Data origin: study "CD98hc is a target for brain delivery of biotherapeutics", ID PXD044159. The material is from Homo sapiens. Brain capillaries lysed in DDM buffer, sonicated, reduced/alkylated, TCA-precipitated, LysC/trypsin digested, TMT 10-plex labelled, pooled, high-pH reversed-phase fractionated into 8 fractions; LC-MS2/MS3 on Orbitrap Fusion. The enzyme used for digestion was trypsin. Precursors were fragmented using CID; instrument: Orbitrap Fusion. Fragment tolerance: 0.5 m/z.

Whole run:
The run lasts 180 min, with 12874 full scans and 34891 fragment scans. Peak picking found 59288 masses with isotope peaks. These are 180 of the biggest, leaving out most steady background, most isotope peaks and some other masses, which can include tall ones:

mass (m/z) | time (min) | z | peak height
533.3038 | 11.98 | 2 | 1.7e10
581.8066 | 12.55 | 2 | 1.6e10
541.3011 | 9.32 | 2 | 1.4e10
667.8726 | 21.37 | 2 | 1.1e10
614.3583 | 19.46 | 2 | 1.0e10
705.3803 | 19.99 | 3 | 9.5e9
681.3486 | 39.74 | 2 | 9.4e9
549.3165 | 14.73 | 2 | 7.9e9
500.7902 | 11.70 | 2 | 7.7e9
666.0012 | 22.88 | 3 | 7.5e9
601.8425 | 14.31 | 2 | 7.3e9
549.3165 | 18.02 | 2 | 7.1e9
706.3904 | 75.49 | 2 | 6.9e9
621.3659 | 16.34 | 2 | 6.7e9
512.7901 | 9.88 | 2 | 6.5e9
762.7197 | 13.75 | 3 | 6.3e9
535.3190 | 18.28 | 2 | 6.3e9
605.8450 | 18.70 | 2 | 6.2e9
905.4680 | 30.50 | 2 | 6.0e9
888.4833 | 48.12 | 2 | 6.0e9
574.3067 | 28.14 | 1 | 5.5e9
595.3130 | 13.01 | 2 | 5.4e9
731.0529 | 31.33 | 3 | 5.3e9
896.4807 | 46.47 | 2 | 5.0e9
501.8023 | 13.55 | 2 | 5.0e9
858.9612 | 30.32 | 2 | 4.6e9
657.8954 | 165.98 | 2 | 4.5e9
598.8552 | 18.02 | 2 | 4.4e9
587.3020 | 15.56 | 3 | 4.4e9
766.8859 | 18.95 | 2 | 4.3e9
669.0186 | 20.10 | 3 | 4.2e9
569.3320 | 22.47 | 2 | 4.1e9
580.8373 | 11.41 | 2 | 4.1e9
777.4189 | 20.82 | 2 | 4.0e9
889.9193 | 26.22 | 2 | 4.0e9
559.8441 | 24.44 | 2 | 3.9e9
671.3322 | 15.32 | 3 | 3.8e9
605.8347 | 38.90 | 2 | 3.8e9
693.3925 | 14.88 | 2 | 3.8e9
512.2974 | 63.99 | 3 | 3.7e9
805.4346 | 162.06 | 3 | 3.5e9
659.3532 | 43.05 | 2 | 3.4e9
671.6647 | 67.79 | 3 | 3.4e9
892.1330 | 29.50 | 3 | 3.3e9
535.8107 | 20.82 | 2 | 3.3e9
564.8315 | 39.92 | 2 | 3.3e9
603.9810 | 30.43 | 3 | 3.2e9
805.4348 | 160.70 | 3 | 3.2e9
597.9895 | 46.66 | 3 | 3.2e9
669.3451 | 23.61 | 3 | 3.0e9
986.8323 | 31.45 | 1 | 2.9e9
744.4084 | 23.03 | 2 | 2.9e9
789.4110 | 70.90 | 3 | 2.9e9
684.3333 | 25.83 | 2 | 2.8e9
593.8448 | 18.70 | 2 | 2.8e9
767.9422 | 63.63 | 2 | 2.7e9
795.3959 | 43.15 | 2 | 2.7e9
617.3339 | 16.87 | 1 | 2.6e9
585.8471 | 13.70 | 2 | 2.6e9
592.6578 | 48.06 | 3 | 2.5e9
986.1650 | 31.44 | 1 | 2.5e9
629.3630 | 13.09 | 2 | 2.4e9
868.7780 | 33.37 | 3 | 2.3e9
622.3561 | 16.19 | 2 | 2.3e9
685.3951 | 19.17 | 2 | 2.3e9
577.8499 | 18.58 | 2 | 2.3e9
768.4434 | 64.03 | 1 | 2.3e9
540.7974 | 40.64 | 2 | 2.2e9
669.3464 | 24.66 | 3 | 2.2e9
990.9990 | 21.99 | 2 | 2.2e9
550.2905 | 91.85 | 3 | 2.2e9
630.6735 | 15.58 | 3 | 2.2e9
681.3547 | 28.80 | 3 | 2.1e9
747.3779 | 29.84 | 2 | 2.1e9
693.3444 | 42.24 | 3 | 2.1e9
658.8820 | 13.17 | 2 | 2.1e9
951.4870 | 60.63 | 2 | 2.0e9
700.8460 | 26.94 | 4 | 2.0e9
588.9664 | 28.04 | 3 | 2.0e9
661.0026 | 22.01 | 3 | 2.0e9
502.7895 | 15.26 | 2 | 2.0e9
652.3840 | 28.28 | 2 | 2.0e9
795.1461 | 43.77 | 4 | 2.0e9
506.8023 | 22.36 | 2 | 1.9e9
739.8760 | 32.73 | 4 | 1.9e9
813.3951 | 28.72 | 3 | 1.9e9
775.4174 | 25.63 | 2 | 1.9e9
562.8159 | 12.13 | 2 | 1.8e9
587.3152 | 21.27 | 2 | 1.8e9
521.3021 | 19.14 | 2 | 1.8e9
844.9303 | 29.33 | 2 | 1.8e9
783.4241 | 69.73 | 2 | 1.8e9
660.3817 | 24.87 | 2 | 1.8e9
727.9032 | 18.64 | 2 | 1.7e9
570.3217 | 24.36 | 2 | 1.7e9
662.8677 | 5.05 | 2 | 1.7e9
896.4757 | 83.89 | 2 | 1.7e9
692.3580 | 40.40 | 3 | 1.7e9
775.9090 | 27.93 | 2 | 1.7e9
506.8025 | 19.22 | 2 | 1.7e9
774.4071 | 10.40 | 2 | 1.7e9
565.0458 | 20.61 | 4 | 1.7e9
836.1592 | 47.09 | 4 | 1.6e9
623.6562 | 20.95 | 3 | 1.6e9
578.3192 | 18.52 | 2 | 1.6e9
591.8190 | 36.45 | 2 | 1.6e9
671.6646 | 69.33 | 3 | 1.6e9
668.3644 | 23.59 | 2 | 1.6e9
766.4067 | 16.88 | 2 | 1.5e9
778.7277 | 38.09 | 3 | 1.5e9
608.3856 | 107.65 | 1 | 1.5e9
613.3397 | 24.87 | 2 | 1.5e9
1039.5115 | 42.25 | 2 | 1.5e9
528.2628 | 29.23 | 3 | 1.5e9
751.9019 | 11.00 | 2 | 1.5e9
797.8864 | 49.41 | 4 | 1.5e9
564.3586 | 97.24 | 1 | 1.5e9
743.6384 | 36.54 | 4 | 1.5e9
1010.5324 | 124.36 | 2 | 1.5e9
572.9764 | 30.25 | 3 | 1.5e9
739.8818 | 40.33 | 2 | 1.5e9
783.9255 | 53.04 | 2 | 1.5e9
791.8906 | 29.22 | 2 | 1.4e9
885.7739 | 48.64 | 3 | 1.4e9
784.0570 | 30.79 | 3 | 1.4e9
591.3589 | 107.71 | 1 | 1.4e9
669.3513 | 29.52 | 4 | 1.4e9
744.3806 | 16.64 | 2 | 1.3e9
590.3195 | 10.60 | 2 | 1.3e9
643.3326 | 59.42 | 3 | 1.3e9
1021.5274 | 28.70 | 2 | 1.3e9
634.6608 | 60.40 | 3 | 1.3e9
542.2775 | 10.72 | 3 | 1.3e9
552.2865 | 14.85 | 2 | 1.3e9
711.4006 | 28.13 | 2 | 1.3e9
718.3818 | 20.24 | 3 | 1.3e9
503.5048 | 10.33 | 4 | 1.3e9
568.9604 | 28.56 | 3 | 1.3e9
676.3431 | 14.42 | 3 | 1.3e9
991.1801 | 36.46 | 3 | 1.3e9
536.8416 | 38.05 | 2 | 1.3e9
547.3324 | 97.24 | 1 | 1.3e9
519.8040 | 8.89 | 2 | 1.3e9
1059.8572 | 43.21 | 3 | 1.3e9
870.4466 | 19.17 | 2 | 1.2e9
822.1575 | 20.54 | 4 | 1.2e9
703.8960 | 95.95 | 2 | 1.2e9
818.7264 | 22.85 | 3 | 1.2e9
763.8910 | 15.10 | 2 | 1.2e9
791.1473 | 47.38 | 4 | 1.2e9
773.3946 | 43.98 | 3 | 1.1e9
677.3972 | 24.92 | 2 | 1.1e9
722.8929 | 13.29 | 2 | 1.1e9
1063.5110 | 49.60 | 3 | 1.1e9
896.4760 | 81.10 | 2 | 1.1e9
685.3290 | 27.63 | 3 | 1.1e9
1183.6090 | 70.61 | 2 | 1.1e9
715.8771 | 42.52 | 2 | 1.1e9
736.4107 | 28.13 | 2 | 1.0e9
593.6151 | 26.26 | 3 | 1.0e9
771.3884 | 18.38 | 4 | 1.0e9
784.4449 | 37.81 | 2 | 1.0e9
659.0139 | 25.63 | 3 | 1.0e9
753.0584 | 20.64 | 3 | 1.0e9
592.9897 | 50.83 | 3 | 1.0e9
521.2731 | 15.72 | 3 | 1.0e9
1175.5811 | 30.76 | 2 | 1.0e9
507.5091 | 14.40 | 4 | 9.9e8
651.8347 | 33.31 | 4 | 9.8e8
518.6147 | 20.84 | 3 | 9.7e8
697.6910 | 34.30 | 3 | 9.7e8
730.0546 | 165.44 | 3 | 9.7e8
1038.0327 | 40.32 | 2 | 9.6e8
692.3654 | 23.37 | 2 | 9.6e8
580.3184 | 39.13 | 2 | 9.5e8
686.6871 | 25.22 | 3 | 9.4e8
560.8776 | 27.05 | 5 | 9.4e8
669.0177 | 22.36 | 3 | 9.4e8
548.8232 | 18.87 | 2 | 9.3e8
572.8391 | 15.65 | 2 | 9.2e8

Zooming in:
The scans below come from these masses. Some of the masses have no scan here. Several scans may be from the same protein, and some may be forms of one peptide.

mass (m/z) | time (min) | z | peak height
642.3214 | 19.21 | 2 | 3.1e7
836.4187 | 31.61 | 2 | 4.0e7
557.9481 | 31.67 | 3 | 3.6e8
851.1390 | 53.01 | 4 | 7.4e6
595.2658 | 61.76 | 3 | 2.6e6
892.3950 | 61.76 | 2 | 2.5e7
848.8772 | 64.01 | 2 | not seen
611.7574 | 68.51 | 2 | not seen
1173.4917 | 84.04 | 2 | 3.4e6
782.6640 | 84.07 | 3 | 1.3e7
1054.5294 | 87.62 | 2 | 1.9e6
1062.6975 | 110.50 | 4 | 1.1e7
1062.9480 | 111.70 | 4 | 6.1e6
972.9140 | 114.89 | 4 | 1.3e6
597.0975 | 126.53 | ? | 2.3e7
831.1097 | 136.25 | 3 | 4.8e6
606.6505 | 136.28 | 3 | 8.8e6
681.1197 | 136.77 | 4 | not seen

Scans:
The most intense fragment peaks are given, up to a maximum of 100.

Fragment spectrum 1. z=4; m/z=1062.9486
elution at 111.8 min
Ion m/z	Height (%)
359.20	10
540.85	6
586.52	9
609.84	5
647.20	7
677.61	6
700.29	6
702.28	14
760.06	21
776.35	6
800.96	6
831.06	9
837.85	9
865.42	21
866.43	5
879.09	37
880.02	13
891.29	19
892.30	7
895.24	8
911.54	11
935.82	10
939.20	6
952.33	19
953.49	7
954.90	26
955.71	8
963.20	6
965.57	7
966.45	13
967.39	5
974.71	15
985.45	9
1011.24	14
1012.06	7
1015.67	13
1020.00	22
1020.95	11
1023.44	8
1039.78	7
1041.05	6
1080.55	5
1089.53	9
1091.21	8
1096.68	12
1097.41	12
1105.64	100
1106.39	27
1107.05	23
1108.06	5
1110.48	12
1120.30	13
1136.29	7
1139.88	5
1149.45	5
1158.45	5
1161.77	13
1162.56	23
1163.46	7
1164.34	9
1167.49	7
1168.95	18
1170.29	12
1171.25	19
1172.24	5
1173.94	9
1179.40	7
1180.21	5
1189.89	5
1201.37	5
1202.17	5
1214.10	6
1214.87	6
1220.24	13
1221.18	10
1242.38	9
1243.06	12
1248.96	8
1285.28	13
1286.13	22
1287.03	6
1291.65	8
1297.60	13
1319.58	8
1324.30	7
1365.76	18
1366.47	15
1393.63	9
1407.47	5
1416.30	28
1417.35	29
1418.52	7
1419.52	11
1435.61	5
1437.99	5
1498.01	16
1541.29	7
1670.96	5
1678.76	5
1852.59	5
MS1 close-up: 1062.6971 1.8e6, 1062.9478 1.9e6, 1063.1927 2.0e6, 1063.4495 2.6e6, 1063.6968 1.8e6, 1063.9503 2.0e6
Candidates:
- [TMT6plex]-AQC[Carbamidomethyl]IYTGGSSYTC[Carbamidomethyl]SC[Carbamidomethyl]LPGFSGDGQAC[Carbamidomethyl]QDVDEC[Carbamidomethyl]QPSR with an M+1 precursor, 85%
- anything else, 15%
Assignments:
359.20,y3
647.20,y5
702.28,b4
776.35,y6
865.42,b5
866.43,b5 isotope
891.29,y7
892.30,y7 isotope
911.54,y16++
954.90,y17++
966.45,b6
967.39,b6 isotope
1023.44,b7
1080.55,b8
1105.64,y20++
1149.45,b9-H2O
1167.49,b9
1214.10,b20++
1242.38,b21++ or y22++
1285.28,y23++
1319.58,b23-H2O++
1365.76,y24++
1393.63,y11
1416.30,y25++
1498.01,y26++
1541.29,y27++
1678.76,b13

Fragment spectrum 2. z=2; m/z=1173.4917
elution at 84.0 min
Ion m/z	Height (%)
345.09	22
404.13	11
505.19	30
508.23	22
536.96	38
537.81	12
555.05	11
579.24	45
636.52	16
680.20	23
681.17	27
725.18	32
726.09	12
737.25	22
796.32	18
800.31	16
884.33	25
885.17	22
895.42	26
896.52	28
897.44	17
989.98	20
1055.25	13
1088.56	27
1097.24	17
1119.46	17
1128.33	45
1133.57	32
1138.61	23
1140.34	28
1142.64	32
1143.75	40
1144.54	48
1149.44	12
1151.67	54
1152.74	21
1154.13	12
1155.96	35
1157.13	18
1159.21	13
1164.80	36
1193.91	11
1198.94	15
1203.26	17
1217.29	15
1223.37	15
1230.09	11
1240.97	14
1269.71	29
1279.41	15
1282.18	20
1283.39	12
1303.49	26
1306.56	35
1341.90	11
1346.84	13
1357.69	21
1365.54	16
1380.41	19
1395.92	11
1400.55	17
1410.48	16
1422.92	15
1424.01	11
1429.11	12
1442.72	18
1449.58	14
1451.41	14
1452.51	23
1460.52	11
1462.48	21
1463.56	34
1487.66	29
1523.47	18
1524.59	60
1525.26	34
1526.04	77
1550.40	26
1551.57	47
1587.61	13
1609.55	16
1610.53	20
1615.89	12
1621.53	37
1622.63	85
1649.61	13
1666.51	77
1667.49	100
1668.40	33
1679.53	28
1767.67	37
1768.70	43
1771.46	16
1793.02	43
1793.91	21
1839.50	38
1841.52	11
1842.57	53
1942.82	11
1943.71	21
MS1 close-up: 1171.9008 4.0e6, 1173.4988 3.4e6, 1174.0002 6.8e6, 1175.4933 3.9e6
Candidates:
- [TMT6plex]-DYATGFC[Carbamidomethyl]C[Carbamidomethyl]SC[Carbamidomethyl]VAGYTGN[Deamidated]GR, 85%
- anything else, 15%
Assignments:
345.09,b1
404.13,y4
505.19,y5
508.23,b2
579.24,b3
680.20,b4
725.18,y7
726.09,y7 isotope
737.25,b5
796.32,y8
884.33,b6
895.42,y9
1055.25,y10
1142.64,y11
1164.80,precursor-H2O++
1451.41,b10
1462.48,y13
1550.40,b11
1609.55,y14
1621.53,b12
1649.61,y15-NH3
1666.51,y15
1767.67,y16
1768.70,y16 isotope
1841.52,b14
1942.82,b15

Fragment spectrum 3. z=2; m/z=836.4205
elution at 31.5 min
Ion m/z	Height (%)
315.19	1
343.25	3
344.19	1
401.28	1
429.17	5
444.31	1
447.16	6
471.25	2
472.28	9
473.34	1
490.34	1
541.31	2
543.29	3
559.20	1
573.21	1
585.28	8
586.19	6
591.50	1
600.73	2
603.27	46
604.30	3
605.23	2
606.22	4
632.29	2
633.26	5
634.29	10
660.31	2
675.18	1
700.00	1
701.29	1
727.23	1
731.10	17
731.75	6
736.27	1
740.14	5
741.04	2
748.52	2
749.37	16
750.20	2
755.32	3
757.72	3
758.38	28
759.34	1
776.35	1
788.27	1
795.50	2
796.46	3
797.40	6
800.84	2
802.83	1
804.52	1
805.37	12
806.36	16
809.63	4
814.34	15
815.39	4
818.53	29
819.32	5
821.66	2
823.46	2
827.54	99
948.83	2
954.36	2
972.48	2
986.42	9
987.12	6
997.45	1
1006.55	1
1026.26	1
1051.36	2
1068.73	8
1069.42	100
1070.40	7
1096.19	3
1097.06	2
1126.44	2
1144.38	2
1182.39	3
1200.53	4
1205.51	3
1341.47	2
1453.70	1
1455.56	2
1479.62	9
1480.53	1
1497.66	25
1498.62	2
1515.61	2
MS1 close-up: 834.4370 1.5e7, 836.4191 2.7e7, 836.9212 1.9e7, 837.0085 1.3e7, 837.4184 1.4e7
Candidates:
- [TMT6plex]-IETSYMDGTNRR, 99%
Assignments:
343.25,b1
472.28,b2
473.34,b2 isotope
585.28,y5-H2O
600.73,y10++
603.27,y5
604.30,y5 isotope
749.37,b11++
805.37,b5-H2O
806.36,b5-NH3
827.54,precursor-H2O++
954.36,b6
1069.42,b7
1070.40,b7 isotope
1182.39,y10-H2O
1200.53,y10
1341.47,b10
1479.62,b11-H2O
1480.53,b11-H2O isotope
1497.66,b11
1498.62,b11 isotope

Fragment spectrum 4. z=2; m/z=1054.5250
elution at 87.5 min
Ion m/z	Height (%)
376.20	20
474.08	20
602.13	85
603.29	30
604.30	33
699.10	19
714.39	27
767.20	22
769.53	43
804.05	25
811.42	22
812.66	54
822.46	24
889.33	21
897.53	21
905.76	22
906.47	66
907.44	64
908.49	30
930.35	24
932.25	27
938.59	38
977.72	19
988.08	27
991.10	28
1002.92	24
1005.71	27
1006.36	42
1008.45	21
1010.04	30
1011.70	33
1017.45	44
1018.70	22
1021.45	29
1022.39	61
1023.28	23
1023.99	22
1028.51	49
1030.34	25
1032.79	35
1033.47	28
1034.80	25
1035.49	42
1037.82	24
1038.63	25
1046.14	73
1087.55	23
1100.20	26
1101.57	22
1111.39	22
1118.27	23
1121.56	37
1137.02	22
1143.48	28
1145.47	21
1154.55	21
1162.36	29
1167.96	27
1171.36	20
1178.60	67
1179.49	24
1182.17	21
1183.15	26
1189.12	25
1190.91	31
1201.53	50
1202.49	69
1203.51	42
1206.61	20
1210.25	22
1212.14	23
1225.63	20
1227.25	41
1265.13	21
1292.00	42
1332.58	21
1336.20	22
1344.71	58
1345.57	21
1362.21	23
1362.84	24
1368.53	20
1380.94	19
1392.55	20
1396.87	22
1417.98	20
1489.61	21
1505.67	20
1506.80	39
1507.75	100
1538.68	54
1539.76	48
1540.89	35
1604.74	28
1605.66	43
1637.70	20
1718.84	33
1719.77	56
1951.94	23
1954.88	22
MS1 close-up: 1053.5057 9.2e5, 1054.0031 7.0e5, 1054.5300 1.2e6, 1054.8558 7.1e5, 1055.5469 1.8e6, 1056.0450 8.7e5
Candidates:
- [TMT6plex]-C[Carbamidomethyl]PDNTLGVDC[Carbamidomethyl]IEQ[Deamidated]K[TMT6plex], 25%
- anything else, 75%
Assignments:
376.20,y1
602.13,b3
603.29,b3 isotope
699.10,b4-NH3
811.42,y12++
930.35,b6
1022.39,y6
1023.28,y6 isotope
1121.56,y7
1178.60,y8
1179.49,y8 isotope
1201.53,b9
1392.55,y10
1489.61,y11-NH3
1506.80,y11
1604.74,y12-NH3
1718.84,y13

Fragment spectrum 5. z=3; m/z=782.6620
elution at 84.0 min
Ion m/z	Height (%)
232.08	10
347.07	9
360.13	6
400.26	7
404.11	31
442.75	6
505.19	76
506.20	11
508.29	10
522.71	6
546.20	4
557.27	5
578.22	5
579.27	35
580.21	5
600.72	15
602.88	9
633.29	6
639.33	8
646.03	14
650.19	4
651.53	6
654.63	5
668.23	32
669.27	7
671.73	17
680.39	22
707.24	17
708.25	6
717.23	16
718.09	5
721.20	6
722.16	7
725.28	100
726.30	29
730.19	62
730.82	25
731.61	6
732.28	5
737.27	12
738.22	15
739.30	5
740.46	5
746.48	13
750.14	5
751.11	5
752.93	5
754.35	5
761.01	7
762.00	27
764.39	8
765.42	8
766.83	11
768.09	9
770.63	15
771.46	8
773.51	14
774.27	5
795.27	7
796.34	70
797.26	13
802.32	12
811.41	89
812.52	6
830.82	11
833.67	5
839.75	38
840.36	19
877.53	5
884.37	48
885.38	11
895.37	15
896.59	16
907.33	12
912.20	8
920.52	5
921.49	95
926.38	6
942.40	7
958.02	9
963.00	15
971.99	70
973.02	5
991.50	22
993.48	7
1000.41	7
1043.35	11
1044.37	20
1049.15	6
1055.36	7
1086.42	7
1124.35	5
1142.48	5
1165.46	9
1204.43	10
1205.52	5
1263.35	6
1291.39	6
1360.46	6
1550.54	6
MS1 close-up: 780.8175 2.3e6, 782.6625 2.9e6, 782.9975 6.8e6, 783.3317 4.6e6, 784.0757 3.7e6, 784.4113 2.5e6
The same neutral mass as scan 2, at another charge and at about the same time. The peaks in common include scan 2's b11, y4, y5, y7, y8, y9, y10 and y11.
Candidates:
- [TMT6plex]-DYATGFC[Carbamidomethyl]C[Carbamidomethyl]SC[Carbamidomethyl]VAGYTGN[Deamidated]GR, 95%
Assignments:
232.08,y2
347.07,y3
404.11,y4
505.19,y5
506.20,y5 isotope
508.29,b2
579.27,b3
580.21,b3 isotope
602.88,b8++
646.03,b9++
650.19,y6-H2O
668.23,y6
669.27,y6 isotope
680.39,b4
707.24,y7-H2O
717.23,b10-H2O++
725.28,y7
737.27,b5
766.83,b11-H2O++
796.34,y8
797.26,y8 isotope
802.32,b12-H2O++
811.41,b12++
830.82,b13-H2O++
839.75,b13++
884.37,b6 or y16++
895.37,y9
921.49,b14++
963.00,b15-H2O++
971.99,b15++
991.50,b16-H2O++
1000.41,b16++
1044.37,b7
1055.36,y10
1086.42,b18++
1142.48,y11
1204.43,b8
1205.52,b8 isotope
1291.39,b9
1550.54,b11

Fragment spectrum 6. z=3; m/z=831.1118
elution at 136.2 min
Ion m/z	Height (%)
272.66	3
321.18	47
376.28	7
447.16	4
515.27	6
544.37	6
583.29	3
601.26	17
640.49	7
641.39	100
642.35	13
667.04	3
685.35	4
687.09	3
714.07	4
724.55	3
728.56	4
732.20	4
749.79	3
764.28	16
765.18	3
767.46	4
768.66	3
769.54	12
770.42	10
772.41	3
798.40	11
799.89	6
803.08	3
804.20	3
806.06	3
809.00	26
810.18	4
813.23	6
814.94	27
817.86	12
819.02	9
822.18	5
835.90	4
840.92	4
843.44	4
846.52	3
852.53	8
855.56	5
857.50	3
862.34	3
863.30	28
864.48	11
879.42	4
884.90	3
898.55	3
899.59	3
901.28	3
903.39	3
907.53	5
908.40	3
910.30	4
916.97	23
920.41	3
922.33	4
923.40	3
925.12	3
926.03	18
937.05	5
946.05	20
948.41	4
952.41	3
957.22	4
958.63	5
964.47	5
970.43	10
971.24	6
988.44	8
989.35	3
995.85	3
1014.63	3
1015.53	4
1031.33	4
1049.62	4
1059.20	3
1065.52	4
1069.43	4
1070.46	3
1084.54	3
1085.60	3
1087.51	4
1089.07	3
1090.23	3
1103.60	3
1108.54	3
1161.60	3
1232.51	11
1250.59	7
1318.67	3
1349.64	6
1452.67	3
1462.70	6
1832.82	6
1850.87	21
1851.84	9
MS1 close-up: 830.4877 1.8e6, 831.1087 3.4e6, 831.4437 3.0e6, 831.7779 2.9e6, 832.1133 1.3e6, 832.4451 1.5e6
Candidates:
- SDIDAVYVTTNGIIATSEPPAK[TMT6plex], 99%
Assignments:
272.66,y3++
321.18,y4++
376.28,y1
515.27,y8++
544.37,y3
583.29,b6-H2O
601.26,b6
641.39,y4
642.35,y4 isotope
714.07,y12++
764.28,b7
765.18,b7 isotope
767.46,b15++
770.42,y5
809.00,b16-H2O++
814.94,y14++
817.86,b16++
857.50,y6
863.30,b8
916.97,b18-H2O++
926.03,b18++
946.05,y16++
958.63,y7
964.47,b9
1065.52,b10
1349.64,b13
1462.70,b14
1832.82,b18-H2O
1850.87,b18
1851.84,b18 isotope

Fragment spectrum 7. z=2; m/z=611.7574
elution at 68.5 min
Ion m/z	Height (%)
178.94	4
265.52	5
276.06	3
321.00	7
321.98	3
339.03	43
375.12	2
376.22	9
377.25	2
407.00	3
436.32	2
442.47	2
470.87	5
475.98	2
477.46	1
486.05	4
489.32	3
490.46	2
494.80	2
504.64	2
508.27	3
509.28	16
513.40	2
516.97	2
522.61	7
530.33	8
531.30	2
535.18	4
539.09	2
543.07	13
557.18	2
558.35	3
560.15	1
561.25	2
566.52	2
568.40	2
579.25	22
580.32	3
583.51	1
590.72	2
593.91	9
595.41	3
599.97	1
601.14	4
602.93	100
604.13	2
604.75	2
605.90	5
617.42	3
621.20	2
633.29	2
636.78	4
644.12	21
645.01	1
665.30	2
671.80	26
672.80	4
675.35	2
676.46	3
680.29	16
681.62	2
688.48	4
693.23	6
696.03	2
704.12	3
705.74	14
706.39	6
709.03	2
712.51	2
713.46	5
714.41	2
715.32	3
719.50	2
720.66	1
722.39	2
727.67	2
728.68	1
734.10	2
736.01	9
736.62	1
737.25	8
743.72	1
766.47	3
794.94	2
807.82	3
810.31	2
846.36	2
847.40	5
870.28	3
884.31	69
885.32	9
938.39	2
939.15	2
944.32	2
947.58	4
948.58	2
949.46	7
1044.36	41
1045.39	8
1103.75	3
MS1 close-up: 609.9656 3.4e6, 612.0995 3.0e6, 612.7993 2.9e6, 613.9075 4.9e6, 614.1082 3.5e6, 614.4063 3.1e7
Relative to scan 5, the neutral mass is about 1123.46 Da lighter. Recurring here: scan 5's b2, b3, b4 and b7.
Candidates:
- [TMT6plex]-DYATGFC[Carbamidomethyl]C[Carbamidomethyl], 99%
Assignments:
178.94,y1
321.00,y2-H2O
339.03,y2
486.05,y3
508.27,b2
543.07,y4
579.25,b3
580.32,b3 isotope
602.93,precursor-H2O++
644.12,y5
645.01,y5 isotope
680.29,b4
884.31,b6
885.32,b6 isotope
1044.36,b7
1045.39,b7 isotope

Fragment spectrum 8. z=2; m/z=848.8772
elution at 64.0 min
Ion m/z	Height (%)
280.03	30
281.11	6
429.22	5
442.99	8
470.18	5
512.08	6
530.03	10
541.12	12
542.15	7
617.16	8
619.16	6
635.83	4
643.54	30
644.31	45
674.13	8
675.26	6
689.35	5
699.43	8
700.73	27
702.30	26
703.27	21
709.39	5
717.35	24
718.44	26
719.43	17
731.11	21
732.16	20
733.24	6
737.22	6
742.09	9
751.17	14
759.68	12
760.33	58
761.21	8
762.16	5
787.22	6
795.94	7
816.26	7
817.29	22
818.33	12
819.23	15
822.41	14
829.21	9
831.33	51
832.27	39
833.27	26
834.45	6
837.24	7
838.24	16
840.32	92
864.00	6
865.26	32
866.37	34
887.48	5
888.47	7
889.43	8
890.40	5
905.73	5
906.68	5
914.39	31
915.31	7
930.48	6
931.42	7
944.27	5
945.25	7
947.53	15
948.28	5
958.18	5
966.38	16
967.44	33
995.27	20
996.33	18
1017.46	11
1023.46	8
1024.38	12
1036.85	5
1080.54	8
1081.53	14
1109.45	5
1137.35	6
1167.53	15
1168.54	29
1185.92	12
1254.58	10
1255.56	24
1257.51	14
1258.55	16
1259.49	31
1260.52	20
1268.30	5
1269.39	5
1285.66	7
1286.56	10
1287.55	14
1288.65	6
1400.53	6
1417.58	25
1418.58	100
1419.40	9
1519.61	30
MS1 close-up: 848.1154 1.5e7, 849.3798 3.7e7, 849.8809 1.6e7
Candidates:
- [TMT6plex]-AQC[Carbamidomethyl]IYTGGSSYTC[Carbamidomethyl], 99%
Assignments:
280.03,y2
429.22,b2
442.99,y3
512.08,y4-H2O
530.03,y4
617.16,y5
674.13,y6
702.30,b4
731.11,y7
832.27,y8
833.27,y8 isotope
865.26,b5
966.38,b6
995.27,y9
1023.46,b7
1080.54,b8
1167.53,b9
1254.58,b10
1400.53,b11-NH3
1417.58,b11

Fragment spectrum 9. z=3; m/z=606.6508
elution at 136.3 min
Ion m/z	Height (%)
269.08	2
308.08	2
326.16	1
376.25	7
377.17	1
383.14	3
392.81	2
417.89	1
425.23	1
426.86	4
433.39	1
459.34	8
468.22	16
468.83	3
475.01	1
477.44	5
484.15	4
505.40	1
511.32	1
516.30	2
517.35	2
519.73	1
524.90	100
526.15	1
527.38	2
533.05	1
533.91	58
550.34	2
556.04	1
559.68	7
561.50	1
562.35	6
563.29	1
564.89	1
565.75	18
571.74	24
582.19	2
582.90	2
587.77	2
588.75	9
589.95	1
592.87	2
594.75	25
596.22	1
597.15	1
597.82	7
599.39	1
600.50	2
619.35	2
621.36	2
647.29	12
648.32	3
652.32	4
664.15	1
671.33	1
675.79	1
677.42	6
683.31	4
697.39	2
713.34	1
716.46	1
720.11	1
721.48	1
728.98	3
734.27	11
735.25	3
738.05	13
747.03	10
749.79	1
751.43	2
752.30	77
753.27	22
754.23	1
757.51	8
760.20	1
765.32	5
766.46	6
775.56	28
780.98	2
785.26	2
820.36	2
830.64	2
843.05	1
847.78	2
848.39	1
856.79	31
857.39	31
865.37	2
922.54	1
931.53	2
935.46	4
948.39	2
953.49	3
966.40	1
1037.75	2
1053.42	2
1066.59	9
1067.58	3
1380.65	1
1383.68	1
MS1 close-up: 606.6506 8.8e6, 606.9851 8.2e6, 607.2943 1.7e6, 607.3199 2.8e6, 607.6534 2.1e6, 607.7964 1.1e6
Candidates:
- [TMT6plex]-SYTAISTIPETVGYS, 99%
Assignments:
468.22,b7-H2O++
477.44,b7++
524.90,b8-H2O++
533.91,b8++
647.29,b10++
652.32,b4
697.39,b11++
734.27,y7-H2O
735.25,y7-H2O isotope
738.05,b12-H2O++
747.03,b12++
752.30,y7
753.27,y7 isotope
765.32,b5
766.46,b13-H2O++
775.56,b13++
856.79,b14++
935.46,b7-H2O
953.49,b7
1066.59,b8
1067.58,b8 isotope

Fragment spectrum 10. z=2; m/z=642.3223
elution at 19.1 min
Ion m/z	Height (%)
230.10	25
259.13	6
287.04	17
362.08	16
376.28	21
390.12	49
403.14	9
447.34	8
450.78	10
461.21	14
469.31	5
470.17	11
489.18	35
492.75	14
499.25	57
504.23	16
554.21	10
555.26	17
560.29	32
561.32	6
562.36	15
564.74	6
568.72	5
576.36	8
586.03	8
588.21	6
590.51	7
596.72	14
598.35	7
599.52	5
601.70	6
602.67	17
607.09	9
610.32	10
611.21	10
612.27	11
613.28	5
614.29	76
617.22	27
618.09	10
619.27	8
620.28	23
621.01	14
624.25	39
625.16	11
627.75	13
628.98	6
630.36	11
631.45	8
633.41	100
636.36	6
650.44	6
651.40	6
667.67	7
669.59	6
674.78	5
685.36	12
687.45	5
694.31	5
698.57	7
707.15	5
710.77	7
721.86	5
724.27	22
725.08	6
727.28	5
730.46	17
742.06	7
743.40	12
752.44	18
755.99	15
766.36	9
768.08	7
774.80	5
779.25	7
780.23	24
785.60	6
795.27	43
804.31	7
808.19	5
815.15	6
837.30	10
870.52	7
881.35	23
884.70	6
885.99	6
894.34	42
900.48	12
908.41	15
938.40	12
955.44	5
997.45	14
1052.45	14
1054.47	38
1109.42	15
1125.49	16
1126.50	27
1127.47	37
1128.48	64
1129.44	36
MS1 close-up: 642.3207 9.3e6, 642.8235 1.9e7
Candidates:
- [TMT6plex]-C[Carbamidomethyl]VAGYTGNGR, 99%
Assignments:
362.08,a1
390.12,b1
403.14,y4
461.21,a2
489.18,b2
504.23,y5
560.29,b3
561.32,b3 isotope
617.22,b4
618.09,b4 isotope
633.41,precursor-H2O++
707.15,y7-NH3
724.27,y7
725.08,y7 isotope
780.23,b5
795.27,y8
881.35,b6
894.34,y9
938.40,b7
1052.45,b8
1109.42,b9

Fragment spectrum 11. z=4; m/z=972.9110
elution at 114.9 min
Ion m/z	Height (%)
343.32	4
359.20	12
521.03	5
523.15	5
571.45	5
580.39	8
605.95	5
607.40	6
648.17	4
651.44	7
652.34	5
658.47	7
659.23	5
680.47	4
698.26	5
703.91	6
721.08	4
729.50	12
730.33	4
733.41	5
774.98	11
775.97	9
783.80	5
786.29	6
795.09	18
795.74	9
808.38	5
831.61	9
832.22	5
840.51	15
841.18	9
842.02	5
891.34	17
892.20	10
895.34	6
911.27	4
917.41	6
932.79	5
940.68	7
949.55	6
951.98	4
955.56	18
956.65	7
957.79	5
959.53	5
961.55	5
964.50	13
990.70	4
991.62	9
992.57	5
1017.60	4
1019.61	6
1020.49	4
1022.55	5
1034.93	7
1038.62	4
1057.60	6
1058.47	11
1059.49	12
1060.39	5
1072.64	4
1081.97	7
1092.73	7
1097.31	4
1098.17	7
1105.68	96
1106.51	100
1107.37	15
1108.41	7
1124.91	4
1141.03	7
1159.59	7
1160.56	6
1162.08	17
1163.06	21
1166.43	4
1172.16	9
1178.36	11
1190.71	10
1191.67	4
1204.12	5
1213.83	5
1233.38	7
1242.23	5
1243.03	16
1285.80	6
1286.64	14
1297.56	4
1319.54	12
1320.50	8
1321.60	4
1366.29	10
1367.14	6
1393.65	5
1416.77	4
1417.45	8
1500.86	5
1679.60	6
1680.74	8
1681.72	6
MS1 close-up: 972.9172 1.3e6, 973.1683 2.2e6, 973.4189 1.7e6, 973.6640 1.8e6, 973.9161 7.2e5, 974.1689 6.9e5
Candidates:
- [TMT6plex]-IYTGGSSYTC[Carbamidomethyl]SC[Carbamidomethyl]LPGFSGDGQAC[Carbamidomethyl]QDVDEC[Carbamidomethyl]QPSR, 99%
Assignments:
343.32,b1
359.20,y3
607.40,b3
808.38,b6
840.51,b13++
891.34,y7
892.20,y7 isotope
895.34,b7
1058.47,b8
1105.68,y20++
1159.59,b9
1160.56,b9 isotope
1162.08,y21++
1319.54,b10
1320.50,b10 isotope
1393.65,y11

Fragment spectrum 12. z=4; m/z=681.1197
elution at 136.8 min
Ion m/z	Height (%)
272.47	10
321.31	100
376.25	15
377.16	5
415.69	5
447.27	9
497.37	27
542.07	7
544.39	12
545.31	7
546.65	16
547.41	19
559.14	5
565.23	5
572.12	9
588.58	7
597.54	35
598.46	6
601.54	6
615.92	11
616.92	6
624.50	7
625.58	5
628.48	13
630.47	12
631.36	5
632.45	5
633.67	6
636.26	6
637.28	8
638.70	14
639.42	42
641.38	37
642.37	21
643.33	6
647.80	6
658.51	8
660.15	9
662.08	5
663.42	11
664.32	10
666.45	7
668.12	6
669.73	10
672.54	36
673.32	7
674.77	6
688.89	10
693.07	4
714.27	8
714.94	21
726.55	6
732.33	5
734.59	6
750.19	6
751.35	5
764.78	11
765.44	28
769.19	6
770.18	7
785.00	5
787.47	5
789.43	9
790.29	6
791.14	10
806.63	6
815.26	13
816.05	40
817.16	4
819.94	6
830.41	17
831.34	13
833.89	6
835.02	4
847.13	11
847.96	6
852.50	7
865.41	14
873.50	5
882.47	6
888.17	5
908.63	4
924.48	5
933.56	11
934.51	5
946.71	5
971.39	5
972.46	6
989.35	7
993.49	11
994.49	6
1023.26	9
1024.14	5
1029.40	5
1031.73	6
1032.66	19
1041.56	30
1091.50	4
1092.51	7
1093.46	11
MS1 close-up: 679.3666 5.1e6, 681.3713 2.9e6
Against scan 6, this peptide measures about 230.14 Da heavier. Recurring here: scan 6's y1, y3, y4 and y4++.
Candidates:
- [TMT6plex]-SDIDAVYVTTN[Deamidated]GIIATSEPPAK[TMT6plex], 95%
Assignments:
321.31,y4++
376.25,y1
377.16,y1 isotope
447.27,y2
544.39,y3
597.54,b9++
628.48,y10++
641.38,y4
660.15,b4
764.78,y13++
830.41,b6
847.13,b14++
865.41,y15++
993.49,b7
994.49,b7 isotope
1092.51,b8

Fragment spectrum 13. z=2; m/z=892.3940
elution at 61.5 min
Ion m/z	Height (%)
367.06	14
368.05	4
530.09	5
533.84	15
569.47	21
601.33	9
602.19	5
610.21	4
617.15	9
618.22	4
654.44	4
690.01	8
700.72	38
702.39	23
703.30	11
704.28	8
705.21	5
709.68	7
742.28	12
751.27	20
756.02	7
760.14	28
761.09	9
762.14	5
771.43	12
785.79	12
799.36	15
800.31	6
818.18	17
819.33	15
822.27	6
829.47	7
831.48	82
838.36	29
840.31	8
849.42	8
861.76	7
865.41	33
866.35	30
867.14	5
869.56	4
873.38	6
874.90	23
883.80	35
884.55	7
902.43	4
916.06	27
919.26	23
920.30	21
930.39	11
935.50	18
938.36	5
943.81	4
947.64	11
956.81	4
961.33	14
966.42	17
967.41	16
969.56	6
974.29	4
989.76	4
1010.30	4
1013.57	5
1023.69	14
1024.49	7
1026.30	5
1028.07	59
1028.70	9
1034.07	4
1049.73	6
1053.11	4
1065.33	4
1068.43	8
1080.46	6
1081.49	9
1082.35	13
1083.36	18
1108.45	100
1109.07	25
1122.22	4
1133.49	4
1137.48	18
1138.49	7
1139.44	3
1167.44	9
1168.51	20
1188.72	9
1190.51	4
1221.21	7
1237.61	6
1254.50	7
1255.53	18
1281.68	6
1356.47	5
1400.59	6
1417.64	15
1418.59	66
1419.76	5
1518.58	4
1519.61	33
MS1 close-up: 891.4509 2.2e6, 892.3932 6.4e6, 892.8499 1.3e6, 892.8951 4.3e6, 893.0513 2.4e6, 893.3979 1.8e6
Compared with scan 8, this peptide measures about 87.03 Da heavier. Shared peaks include that scan's b4, b5, b6, b8, b9, b10 and b11. Moved by the same mass: scan 8's y2 to 367.06 (y3 here), y3 to 530.09 (y4 here), y4 to 617.15 (y5 here), y7 to 818.18 (y8 here), y8 to 919.26 (y9 here).
Candidates:
- [TMT6plex]-AQC[Carbamidomethyl]IYTGGSSYTC[Carbamidomethyl]S, 99%
Assignments:
367.06,y3
368.05,y3 isotope
530.09,y4
617.15,y5
618.22,y5 isotope
702.39,b4
703.30,b4 isotope
818.18,y8
865.41,b5
883.80,precursor-H2O++
919.26,y9
938.36,a6
966.42,b6
1080.46,b8
1082.35,y10
1167.44,b9
1237.61,b10-NH3
1254.50,b10
1400.59,b11-NH3
1417.64,b11
1518.58,b12

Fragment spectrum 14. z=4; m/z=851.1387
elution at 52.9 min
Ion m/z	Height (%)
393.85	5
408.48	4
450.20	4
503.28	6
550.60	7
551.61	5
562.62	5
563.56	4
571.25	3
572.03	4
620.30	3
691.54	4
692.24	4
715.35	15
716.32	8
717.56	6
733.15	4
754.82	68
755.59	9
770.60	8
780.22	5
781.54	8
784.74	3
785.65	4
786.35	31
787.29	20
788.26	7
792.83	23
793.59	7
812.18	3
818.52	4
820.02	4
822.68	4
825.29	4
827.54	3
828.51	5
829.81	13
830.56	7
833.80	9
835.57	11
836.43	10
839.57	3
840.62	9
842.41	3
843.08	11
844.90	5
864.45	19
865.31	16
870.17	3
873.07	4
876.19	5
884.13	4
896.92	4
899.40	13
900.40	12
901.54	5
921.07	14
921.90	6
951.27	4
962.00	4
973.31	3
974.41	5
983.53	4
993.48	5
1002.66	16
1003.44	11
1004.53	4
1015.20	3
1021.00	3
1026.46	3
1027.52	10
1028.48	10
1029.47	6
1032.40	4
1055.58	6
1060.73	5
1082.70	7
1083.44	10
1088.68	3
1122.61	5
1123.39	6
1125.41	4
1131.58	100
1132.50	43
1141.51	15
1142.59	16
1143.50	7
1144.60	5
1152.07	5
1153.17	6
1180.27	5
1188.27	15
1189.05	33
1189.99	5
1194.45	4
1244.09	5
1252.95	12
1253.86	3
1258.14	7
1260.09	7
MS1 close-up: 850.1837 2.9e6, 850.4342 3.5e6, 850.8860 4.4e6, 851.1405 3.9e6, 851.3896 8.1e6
Candidates:
- [TMT6plex]-EGSPDALQNPC[Carbamidomethyl]YIGTHGC[Carbamidomethyl]DTN[Deamidated]AAC[Carbamidomethyl]RPGPR, 80%
- [TMT6plex]-EGSPDALQN[Deamidated]PC[Carbamidomethyl]YIGTHGC[Carbamidomethyl]DTNAAC[Carbamidomethyl]RPGPR, 5%
- anything else, 15%
These differ only in where the modification sits.
Assignments, assuming the first:
503.28,b3
715.35,b5
716.32,b5 isotope
754.82,y20+++
786.35,b6
787.29,b6 isotope
864.45,y16++
899.40,b7
921.07,y17++
1002.66,y18++
1027.52,b8
1083.44,y10-NH3
1141.51,b9
1142.59,b19-H2O++
1188.27,y21++

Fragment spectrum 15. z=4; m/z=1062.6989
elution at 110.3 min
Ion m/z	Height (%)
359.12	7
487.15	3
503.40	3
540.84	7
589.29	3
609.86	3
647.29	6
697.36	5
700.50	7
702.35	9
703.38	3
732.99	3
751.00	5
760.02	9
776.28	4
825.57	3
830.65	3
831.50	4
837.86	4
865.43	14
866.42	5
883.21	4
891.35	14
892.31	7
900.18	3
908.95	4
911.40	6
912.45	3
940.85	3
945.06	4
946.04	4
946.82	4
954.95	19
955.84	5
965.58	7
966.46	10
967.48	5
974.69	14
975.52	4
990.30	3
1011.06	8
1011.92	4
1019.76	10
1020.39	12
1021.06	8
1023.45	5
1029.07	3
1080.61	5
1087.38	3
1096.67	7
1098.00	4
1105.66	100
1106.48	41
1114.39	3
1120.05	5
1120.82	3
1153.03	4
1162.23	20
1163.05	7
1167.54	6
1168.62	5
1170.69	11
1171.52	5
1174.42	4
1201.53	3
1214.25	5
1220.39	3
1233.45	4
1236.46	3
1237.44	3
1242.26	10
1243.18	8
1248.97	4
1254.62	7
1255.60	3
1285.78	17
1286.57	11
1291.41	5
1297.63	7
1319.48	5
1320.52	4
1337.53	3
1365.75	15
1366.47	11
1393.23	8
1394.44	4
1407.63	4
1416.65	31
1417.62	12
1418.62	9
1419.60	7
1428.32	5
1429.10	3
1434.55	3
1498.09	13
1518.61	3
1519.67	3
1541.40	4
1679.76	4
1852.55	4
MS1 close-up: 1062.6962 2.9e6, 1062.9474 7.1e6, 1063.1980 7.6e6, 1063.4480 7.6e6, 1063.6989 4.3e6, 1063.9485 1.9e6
Against scan 11, this peptide measures about 359.15 Da heavier. Shared peaks include that scan's y3, y7, y20++ and y21++. Moved by the same mass: scan 11's b1 to 702.35 (b4 here), b3 to 966.46 (b6 here), b6 to 1167.54 (b9 here), b7 to 1254.62 (b10 here), b9 to 1518.61 (b12 here).
Candidates:
- [TMT6plex]-AQC[Carbamidomethyl]IYTGGSSYTC[Carbamidomethyl]SC[Carbamidomethyl]LPGFSGDGQAC[Carbamidomethyl]QDVDEC[Carbamidomethyl]QPSR, 99%
Assignments:
359.12,y3
487.15,y4
589.29,b3
647.29,y5
702.35,b4
703.38,b4 isotope
760.02,b12++
776.28,y6
865.43,b5
866.42,b5 isotope
891.35,y7
892.31,y7 isotope
954.95,y17++
966.46,b6
967.48,b6 isotope
1020.39,b16++ or y18-NH3++
1023.45,b7
1080.61,b8
1087.38,y9-H2O
1105.66,y20++
1162.23,y21++
1167.54,b9
1168.62,b9 isotope
1170.69,b19++
1242.26,y22++
1254.62,b10
1255.60,b10 isotope
1285.78,y23++
1365.75,y24++
1498.09,y26++
1518.61,b12
1519.67,b12 isotope

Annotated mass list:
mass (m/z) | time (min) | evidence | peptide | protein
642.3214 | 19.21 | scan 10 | [TMT6plex]-C[Carbamidomethyl]VAGYTGNGR | NID1
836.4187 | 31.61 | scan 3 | [TMT6plex]-IETSYMDGTNRR | NID1
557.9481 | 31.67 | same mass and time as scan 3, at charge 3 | [TMT6plex]-IETSYMDGTNRR | NID1
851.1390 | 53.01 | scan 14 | [TMT6plex]-EGSPDALQNPC[Carbamidomethyl]YIGTHGC[Carbamidomethyl]DTN[Deamidated]AAC[Carbamidomethyl]RPGPR (site uncertain) | NID1
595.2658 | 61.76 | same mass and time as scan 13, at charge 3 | [TMT6plex]-AQC[Carbamidomethyl]IYTGGSSYTC[Carbamidomethyl]S | NID1
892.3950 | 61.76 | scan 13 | [TMT6plex]-AQC[Carbamidomethyl]IYTGGSSYTC[Carbamidomethyl]S | NID1
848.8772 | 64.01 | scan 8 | [TMT6plex]-AQC[Carbamidomethyl]IYTGGSSYTC[Carbamidomethyl] | NID1
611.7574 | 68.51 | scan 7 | [TMT6plex]-DYATGFC[Carbamidomethyl]C[Carbamidomethyl] | NID1 (or a close relative)
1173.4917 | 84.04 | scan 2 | [TMT6plex]-DYATGFC[Carbamidomethyl]C[Carbamidomethyl]SC[Carbamidomethyl]VAGYTGN[Deamidated]GR | NID1
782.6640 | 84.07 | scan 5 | [TMT6plex]-DYATGFC[Carbamidomethyl]C[Carbamidomethyl]SC[Carbamidomethyl]VAGYTGN[Deamidated]GR | NID1
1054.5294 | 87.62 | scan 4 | [TMT6plex]-C[Carbamidomethyl]PDNTLGVDC[Carbamidomethyl]IEQ[Deamidated]K[TMT6plex] (only a guess) | NID1, if the peptide is right
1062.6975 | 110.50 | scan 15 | [TMT6plex]-AQC[Carbamidomethyl]IYTGGSSYTC[Carbamidomethyl]SC[Carbamidomethyl]LPGFSGDGQAC[Carbamidomethyl]QDVDEC[Carbamidomethyl]QPSR | NID1
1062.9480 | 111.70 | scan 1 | [TMT6plex]-AQC[Carbamidomethyl]IYTGGSSYTC[Carbamidomethyl]SC[Carbamidomethyl]LPGFSGDGQAC[Carbamidomethyl]QDVDEC[Carbamidomethyl]QPSR with an M+1 precursor | NID1
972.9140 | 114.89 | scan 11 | [TMT6plex]-IYTGGSSYTC[Carbamidomethyl]SC[Carbamidomethyl]LPGFSGDGQAC[Carbamidomethyl]QDVDEC[Carbamidomethyl]QPSR | NID1
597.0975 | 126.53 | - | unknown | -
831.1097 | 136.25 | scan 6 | SDIDAVYVTTNGIIATSEPPAK[TMT6plex] | NID1
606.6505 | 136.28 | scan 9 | [TMT6plex]-SYTAISTIPETVGYS | NID1
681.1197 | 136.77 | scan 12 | [TMT6plex]-SDIDAVYVTTN[Deamidated]GIIATSEPPAK[TMT6plex] | NID1

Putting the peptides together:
- Scans 1, 2, 3, 5, 6, 7, 8, 9, 10, 11, 12, 13, 14 and 15: 11 peptides of Nidogen-1 (NID1, P14543). These scans cover residues 69-90, 405-423, 469-483, 662-690, 775-810 and 1090-1101 of its 1247 residues. 1 of the peptides could also come from a close relative. Scan 4 may belong here too.